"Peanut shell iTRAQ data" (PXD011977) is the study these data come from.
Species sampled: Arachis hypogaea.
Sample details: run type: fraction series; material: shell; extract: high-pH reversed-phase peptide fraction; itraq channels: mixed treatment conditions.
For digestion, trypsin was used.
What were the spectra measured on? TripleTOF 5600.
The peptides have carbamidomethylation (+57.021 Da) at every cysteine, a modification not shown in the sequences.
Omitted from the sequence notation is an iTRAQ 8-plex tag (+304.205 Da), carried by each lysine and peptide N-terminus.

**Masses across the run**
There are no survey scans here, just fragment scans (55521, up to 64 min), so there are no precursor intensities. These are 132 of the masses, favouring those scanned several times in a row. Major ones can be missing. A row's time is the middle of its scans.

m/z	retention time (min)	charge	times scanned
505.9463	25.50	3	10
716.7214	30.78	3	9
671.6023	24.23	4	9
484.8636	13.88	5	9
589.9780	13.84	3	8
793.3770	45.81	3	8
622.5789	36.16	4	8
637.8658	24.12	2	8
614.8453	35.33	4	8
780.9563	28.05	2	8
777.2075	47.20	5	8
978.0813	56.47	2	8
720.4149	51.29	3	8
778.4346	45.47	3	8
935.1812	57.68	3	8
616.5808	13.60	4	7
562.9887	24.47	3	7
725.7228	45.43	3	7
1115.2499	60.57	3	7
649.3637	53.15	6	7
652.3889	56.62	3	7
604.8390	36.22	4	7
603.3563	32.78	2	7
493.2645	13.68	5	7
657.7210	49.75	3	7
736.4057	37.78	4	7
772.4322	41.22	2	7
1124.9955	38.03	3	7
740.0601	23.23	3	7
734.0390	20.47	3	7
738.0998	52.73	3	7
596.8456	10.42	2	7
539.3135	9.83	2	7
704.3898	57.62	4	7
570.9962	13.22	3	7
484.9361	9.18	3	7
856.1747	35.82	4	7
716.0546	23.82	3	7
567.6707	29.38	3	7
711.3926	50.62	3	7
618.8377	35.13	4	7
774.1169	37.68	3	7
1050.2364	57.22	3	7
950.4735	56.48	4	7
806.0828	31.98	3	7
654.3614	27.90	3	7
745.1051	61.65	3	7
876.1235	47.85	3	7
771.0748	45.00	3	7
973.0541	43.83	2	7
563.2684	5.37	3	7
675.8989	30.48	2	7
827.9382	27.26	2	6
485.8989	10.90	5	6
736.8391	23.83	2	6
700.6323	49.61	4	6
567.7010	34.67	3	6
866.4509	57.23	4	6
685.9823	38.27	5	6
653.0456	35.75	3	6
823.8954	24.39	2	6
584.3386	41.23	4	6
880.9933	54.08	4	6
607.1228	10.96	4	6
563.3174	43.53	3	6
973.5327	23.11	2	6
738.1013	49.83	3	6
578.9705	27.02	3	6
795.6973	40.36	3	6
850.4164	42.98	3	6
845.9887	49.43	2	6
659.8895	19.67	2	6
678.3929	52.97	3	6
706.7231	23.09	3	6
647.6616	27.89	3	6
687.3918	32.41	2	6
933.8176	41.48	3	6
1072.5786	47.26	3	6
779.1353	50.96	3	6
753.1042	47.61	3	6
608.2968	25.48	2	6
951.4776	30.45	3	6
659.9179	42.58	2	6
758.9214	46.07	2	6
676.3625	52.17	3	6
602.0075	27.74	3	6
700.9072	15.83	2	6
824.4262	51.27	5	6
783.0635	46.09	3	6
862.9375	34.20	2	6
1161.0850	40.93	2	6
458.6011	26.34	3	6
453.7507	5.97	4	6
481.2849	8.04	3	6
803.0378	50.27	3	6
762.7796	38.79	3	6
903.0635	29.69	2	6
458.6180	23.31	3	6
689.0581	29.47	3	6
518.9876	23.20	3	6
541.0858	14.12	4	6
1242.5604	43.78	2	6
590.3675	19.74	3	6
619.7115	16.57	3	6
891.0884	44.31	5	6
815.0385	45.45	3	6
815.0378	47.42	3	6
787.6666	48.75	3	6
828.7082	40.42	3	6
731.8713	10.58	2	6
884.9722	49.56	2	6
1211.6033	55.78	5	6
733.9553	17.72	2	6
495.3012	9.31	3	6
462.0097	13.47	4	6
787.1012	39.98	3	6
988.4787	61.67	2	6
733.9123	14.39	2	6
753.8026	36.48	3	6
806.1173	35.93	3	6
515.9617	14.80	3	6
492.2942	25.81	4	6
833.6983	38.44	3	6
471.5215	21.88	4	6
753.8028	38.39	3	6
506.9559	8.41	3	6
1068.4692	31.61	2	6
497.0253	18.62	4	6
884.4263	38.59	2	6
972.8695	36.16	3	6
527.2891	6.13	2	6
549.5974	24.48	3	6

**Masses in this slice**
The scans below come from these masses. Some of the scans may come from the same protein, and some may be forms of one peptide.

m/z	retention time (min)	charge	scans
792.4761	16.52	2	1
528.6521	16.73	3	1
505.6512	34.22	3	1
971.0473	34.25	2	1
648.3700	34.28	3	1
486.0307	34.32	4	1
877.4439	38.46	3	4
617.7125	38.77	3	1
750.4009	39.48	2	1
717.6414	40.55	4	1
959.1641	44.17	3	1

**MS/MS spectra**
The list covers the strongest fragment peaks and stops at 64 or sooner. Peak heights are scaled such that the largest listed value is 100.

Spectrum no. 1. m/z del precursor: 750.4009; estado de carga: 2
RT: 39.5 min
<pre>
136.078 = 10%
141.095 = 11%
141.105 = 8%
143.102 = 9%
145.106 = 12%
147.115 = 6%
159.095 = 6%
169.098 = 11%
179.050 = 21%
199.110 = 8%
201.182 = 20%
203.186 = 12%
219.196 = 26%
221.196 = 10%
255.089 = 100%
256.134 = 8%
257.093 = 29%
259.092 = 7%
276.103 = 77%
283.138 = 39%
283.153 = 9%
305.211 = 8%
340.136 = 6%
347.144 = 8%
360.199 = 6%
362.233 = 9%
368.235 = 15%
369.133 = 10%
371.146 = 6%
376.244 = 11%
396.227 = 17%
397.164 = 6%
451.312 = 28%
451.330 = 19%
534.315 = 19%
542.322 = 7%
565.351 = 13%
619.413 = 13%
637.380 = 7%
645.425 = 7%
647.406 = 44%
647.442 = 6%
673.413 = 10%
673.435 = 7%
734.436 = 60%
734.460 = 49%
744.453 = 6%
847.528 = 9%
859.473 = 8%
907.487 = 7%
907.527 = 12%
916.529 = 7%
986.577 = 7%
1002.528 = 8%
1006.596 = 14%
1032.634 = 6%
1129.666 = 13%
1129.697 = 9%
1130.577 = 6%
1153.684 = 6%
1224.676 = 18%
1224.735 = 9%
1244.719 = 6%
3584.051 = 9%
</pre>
Putative IDs:
- ATGIPYVFAPC, 0.99
From: Beta-glucosidase (Ahy_A10g047128, A0A445B1N9)
Peaks accounted for:
179.05 → y1
276.10 → y2
347.14 → y3
376.24 → b1
534.32 → b3
647.41 → b4
744.45 → b5
907.53 → b6
1006.60 → b7
1153.68 → b8
1224.68 → b9
619.41 → a4
136.08 → immonium Y

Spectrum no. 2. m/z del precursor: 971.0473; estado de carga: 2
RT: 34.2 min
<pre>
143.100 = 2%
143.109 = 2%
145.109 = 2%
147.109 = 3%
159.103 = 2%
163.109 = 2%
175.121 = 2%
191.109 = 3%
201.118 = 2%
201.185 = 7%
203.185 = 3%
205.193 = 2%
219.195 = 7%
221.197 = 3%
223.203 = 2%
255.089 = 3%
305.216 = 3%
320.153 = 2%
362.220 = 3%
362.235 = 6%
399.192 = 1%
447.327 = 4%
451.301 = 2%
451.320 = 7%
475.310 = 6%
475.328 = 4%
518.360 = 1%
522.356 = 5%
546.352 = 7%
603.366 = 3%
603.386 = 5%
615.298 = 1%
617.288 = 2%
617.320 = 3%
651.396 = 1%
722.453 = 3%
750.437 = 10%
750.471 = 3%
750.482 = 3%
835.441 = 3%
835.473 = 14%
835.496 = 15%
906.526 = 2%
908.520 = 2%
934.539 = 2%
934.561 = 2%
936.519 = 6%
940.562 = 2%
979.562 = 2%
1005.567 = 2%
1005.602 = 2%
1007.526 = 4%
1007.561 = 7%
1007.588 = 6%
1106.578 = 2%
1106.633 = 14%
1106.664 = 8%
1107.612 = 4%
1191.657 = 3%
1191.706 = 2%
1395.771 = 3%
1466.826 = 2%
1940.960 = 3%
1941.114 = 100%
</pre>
Putative IDs:
- GLAGFWAVPSEAK, 0.90
From: 4-alpha-glucanotransferase (Ahy_A10g048682, A0A445B5M7)
Peaks accounted for:
451.32 → y1
522.36 → y2
651.40 → y3
835.47 → y5
934.56 → y6
1005.60 → y7
1191.66 → y8
1395.77 → y10
362.24 → b1
475.31 → b2
546.35 → b3
603.39 → b4
750.44 → b5
936.52 → b6
1007.56 → b7
1106.63 → b8
447.33 → a2
518.36 → a3
722.45 → a5
979.56 → a7
1941.11 → precursor
305.22 → cleaved tag

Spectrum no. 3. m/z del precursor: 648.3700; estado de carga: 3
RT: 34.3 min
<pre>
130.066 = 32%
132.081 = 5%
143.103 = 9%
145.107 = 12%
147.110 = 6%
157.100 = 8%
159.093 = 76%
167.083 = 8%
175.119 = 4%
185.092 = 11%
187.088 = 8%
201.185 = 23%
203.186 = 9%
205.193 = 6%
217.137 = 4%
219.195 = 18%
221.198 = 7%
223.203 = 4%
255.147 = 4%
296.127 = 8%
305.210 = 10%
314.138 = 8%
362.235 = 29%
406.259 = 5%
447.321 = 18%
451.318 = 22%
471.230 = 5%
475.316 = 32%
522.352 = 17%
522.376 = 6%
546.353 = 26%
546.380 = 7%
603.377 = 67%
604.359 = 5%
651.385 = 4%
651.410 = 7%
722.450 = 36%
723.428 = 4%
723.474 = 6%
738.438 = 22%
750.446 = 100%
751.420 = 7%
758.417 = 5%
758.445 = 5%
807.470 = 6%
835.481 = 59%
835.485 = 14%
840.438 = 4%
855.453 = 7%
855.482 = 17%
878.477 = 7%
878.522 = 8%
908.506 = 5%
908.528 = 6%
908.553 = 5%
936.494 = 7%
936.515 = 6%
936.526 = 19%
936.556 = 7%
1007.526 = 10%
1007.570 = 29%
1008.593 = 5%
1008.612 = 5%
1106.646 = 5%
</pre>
Putative IDs:
- GLAGFWAVPSEAK picked at isotope +2, 0.90
From: 4-alpha-glucanotransferase (Ahy_A10g048682, A0A445B5M7)
Peaks accounted for:
451.32 → y1
522.35 → y2
651.41 → y3
738.44 → y4
835.48 → y5
362.24 → b1
475.32 → b2
546.35 → b3
603.38 → b4
750.45 → b5
936.53 → b6
1007.57 → b7
1106.65 → b8
447.32 → a2
722.45 → a5
908.53 → a6
167.08 → internal PS-H2O
185.09 → internal PS
159.09 → immonium W
305.21 → cleaved tag

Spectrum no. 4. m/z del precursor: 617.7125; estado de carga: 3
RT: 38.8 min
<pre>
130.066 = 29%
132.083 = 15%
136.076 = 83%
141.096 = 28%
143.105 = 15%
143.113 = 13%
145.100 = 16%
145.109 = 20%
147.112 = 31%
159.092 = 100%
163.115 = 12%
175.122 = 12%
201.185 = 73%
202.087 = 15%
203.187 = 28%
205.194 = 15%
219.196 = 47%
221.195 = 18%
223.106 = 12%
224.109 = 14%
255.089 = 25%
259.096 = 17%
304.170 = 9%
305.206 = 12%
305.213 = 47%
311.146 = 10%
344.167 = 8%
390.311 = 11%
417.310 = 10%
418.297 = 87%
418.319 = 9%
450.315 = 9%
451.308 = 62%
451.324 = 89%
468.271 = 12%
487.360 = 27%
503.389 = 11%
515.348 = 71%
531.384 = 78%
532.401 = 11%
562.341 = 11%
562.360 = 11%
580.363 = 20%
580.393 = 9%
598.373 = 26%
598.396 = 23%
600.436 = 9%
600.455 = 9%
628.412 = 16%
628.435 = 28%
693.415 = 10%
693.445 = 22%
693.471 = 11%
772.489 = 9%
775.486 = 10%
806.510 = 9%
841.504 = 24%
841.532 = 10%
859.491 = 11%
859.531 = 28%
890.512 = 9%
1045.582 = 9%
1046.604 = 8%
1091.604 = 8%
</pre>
Putative IDs:
- IIPSGSWILEK, 0.99
From: Mannosyl-oligosaccharide glucosidase (Ahy_B03g061827, A0A444ZS71)
Peaks accounted for:
451.32 → y1
580.36 → y2
693.45 → y3
418.30 → b1
531.38 → b2
628.44 → b3
772.49 → b5
841.50 → b6-H2O
503.39 → a2
600.44 → a3
159.09 → immonium W
305.21 → cleaved tag

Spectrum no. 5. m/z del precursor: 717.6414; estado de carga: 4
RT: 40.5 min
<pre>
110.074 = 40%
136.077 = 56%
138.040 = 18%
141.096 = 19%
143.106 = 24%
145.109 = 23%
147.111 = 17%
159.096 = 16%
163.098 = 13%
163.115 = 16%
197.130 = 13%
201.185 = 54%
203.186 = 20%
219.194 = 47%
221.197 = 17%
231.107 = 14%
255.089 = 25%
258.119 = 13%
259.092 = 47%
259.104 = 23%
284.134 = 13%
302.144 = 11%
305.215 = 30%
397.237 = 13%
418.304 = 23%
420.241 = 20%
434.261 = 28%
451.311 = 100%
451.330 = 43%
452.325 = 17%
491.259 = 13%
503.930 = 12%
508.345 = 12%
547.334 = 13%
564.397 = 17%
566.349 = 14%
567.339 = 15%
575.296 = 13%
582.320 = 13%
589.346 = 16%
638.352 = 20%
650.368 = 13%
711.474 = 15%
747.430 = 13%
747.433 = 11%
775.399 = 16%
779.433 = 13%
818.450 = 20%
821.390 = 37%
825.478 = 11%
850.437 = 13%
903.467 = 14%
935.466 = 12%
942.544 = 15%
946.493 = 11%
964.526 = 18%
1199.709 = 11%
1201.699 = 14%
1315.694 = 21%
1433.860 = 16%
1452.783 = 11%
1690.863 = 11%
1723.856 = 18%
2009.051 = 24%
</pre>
Putative IDs:
- EFGHQLLADHGMTLATEFLK picked at isotope +1, 0.99
From: Mannosyl-oligosaccharide glucosidase (Ahy_B03g061827, A0A444ZS71)
Peaks accounted for:
451.31 → y1
564.40 → y2
711.47 → y3
434.26 → b1
638.35 → b3
775.40 → b4
903.47 → b5
1315.69 → b9
1452.78 → b10
503.93 → b11 3+
1723.86 → b13-H2O
2009.05 → b16-H2O
110.07 → immonium H
305.22 → cleaved tag

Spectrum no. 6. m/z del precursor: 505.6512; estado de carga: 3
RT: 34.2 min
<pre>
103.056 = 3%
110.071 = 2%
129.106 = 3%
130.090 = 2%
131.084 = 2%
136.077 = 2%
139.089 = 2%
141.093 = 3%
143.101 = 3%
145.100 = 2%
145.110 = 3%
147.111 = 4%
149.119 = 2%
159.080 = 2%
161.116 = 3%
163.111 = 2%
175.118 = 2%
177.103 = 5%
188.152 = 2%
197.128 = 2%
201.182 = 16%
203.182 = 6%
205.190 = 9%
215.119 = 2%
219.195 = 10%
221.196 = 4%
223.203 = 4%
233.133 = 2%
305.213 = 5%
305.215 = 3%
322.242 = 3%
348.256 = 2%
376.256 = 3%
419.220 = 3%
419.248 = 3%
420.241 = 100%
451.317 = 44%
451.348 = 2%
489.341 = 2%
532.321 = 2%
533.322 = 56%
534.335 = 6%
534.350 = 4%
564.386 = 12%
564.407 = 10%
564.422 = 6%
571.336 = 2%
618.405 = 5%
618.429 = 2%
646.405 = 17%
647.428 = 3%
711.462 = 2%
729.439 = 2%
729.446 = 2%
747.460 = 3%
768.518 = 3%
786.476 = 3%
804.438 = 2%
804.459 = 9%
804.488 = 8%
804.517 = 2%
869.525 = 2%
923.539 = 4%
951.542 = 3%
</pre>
Putative IDs:
- DLITGFLK, 0.99
From: Beta-glucosidase (Ahy_A10g047128, A0A445B1N9)
Peaks accounted for:
451.32 → y1
564.41 → y2
711.46 → y3
869.53 → y5
420.24 → b1
533.32 → b2
646.41 → b3
747.46 → b4
804.49 → b5
951.54 → b6
729.45 → b4-H2O
786.48 → b5-H2O
618.41 → a3
305.21 → cleaved tag

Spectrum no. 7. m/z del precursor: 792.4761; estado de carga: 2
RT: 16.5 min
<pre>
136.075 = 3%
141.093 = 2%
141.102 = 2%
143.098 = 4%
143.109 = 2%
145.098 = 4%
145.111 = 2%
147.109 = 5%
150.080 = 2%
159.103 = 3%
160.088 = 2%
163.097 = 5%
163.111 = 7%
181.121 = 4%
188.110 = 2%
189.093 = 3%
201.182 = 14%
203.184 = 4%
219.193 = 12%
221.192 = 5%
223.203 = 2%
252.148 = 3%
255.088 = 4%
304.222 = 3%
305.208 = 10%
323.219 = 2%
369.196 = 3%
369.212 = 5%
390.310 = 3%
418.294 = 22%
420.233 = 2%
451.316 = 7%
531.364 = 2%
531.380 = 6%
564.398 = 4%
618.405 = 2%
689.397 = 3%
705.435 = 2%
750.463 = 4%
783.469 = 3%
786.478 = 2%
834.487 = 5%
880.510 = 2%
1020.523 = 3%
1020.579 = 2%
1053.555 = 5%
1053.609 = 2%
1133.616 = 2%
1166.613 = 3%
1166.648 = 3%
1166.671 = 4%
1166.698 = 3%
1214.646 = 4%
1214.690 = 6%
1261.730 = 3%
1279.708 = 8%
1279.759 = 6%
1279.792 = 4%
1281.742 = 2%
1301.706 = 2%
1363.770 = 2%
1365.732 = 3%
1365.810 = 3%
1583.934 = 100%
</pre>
Putative IDs:
- LISSEGELK, 0.99
From: 4-alpha-glucanotransferase (Ahy_A10g048682, A0A445B5M7)
Peaks accounted for:
451.32 → y1
564.40 → y2
750.46 → y4
1053.56 → y7
1166.65 → y8
418.29 → b1
531.38 → b2
618.41 → b3
705.44 → b4
834.49 → b5
1133.62 → b8
783.47 → precursor-H2O 2+
1583.93 → precursor
305.21 → cleaved tag

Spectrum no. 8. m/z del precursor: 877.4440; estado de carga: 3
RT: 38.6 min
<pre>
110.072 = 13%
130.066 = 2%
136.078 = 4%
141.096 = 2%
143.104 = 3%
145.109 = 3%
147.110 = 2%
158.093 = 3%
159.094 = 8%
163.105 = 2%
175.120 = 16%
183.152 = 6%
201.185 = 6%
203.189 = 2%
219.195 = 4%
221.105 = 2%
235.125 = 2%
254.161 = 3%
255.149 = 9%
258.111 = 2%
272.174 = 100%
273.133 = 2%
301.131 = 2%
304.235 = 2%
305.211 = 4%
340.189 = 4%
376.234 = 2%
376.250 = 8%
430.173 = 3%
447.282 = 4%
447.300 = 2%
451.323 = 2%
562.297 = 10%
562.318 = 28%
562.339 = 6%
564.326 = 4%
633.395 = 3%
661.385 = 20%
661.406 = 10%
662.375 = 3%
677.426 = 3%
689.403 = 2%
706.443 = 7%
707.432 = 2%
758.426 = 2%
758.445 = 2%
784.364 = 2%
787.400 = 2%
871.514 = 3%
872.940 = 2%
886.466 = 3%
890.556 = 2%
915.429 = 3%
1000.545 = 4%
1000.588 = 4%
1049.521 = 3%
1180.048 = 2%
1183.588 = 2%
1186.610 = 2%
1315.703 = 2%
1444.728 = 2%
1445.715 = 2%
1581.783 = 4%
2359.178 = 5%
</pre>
Putative IDs:
- AADVPIEWEEHYVGTEIDPR, 0.99
From: Isopropylmalate dehydrogenase-like domain-containing protein (Ahy_B08g091007, A0A444Y177)
Peaks accounted for:
175.12 → y1
272.17 → y2
787.40 → y7
886.47 → y8
1049.52 → y9
376.25 → b1
447.28 → b2
562.32 → b3
661.39 → b4
758.43 → b5
871.51 → b6
1000.55 → b7
1315.70 → b9
1444.73 → b10
1581.78 → b11
872.94 → b12 2+
2359.18 → b18
158.09 → y1-NH3
254.16 → y2-H2O
255.15 → y2-NH3
301.13 → internal HY
340.19 → internal PIE
430.17 → internal EHY
110.07 → immonium H
136.08 → immonium Y
159.09 → immonium W
305.21 → cleaved tag

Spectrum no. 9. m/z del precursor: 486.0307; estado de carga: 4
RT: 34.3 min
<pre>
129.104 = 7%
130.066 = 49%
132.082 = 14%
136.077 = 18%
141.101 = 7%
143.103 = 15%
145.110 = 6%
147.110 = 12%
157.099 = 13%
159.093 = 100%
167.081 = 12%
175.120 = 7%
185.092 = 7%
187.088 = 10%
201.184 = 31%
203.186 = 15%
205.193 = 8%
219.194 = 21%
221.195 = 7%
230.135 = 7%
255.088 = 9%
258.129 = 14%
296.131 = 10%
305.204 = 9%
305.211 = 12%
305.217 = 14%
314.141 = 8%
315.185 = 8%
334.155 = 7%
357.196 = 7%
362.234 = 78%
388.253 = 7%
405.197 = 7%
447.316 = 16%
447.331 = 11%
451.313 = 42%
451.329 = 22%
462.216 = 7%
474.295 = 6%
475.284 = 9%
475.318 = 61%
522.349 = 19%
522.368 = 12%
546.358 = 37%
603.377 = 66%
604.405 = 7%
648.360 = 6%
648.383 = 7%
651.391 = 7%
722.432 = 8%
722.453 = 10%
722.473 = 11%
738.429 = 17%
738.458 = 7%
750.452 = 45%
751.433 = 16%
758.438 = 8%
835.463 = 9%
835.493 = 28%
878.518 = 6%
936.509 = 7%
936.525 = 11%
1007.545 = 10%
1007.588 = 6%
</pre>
The same neutral mass as scan 2, in a different charge state and at about the same time. Recurring here: that scan's b3, b4, b5, b6, b7, y1, y2 and y3.
Putative IDs:
- GLAGFWAVPSEAK, 0.99
From: 4-alpha-glucanotransferase (Ahy_A10g048682, A0A445B5M7)
Peaks accounted for:
451.31 → y1
522.35 → y2
651.39 → y3
738.43 → y4
835.49 → y5
362.23 → b1
475.32 → b2
546.36 → b3
603.38 → b4
750.45 → b5
936.53 → b6
1007.55 → b7
447.32 → a2
722.45 → a5
167.08 → internal PS-H2O
185.09 → internal PS
334.16 → internal FW
462.22 → internal AGFW
159.09 → immonium W
305.21 → cleaved tag

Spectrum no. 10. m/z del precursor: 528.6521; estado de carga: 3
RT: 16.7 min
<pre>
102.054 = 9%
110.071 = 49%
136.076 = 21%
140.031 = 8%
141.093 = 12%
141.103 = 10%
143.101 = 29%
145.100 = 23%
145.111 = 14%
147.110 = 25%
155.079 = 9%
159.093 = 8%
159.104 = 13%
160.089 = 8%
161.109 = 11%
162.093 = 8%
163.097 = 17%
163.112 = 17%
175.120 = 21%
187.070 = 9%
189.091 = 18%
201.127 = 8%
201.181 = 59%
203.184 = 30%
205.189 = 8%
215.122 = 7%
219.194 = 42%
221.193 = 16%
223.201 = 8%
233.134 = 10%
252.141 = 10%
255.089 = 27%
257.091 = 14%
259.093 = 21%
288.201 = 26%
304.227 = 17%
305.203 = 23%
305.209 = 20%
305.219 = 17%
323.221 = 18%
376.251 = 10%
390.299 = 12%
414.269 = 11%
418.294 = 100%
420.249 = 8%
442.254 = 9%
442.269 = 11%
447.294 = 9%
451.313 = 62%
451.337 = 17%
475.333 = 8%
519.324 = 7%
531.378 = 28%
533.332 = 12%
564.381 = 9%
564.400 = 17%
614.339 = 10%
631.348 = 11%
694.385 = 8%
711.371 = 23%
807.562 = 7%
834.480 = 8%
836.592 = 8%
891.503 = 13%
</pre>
The same neutral mass as scan 7, in a different charge state and at about the same time. The peaks in common include that scan's b1, b2, b5, y1 and y2.
Putative IDs:
- LISSEGELK, 0.99
From: 4-alpha-glucanotransferase (Ahy_A10g048682, A0A445B5M7)
Peaks accounted for:
451.31 → y1
564.40 → y2
418.29 → b1
531.38 → b2
834.48 → b5
891.50 → b6
390.30 → a1
102.05 → immonium E
305.21 → cleaved tag

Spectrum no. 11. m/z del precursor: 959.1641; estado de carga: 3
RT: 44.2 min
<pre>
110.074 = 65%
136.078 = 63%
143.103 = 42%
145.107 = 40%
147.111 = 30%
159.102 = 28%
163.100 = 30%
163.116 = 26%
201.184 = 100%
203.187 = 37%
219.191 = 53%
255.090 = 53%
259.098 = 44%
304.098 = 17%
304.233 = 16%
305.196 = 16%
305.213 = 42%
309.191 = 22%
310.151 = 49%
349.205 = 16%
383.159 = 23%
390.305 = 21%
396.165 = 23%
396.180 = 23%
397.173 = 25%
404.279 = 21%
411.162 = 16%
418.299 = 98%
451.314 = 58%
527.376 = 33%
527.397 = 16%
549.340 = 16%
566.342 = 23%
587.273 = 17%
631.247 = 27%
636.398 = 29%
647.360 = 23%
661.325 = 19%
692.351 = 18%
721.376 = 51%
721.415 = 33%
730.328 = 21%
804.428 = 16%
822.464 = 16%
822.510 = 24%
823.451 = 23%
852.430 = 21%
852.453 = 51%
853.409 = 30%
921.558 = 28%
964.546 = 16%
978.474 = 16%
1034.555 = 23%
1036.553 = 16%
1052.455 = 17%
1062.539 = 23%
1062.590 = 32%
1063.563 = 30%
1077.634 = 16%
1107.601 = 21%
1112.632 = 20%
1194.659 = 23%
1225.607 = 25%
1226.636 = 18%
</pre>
Putative IDs:
- IMGDMPIYVGYHSADVWANK, 0.99
From: 4-alpha-glucanotransferase (Ahy_A10g048682, A0A445B5M7)
Peaks accounted for:
451.31 → y1
636.40 → y3
822.46 → y4
921.56 → y5
1036.55 → y6
1107.60 → y7
1194.66 → y8
418.30 → b1
549.34 → b2
721.38 → b4
852.43 → b5
1225.61 → b8
390.31 → a1
411.16 → internal HSAD
136.08 → immonium Y
305.21 → cleaved tag

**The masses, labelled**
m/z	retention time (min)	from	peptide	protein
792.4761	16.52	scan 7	LISSEGELK	4-alpha-glucanotransferase (A0A445B5M7)
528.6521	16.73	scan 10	LISSEGELK	4-alpha-glucanotransferase (A0A445B5M7)
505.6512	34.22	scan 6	DLITGFLK	Beta-glucosidase (A0A445B1N9)
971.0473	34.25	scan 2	GLAGFWAVPSEAK	4-alpha-glucanotransferase (A0A445B5M7)
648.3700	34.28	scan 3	GLAGFWAVPSEAK picked at isotope +2	4-alpha-glucanotransferase (A0A445B5M7)
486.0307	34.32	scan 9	GLAGFWAVPSEAK	4-alpha-glucanotransferase (A0A445B5M7)
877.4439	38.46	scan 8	AADVPIEWEEHYVGTEIDPR	Isopropylmalate dehydrogenase-like domain-containing protein (A0A444Y177)
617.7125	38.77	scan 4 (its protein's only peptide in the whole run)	IIPSGSWILEK	Mannosyl-oligosaccharide glucosidase (A0A444ZS71) (rests on one peptide)
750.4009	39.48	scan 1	ATGIPYVFAPC	Beta-glucosidase (A0A445B1N9)
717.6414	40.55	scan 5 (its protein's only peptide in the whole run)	EFGHQLLADHGMTLATEFLK picked at isotope +1	Mannosyl-oligosaccharide glucosidase (A0A444ZS71) (rests on one peptide)
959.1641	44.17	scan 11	IMGDMPIYVGYHSADVWANK	4-alpha-glucanotransferase (A0A445B5M7)

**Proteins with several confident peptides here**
- Scans 1 and 6: 2 peptides of Beta-glucosidase (Ahy_A10g047128, A0A445B1N9). These scans cover residues 142-152 and 271-278 of its 1867 residues.
- Scans 2, 3, 7, 9, 10 and 11: 3 peptides of 4-alpha-glucanotransferase (Ahy_A10g048682, A0A445B5M7). These scans cover residues 193-201, 289-308 and 377-389 of its 576 residues.
- Scans 4 and 5: 2 peptides of Mannosyl-oligosaccharide glucosidase (Ahy_B03g061827, A0A444ZS71). These scans cover residues 171-190 and 717-727 of its 856 residues.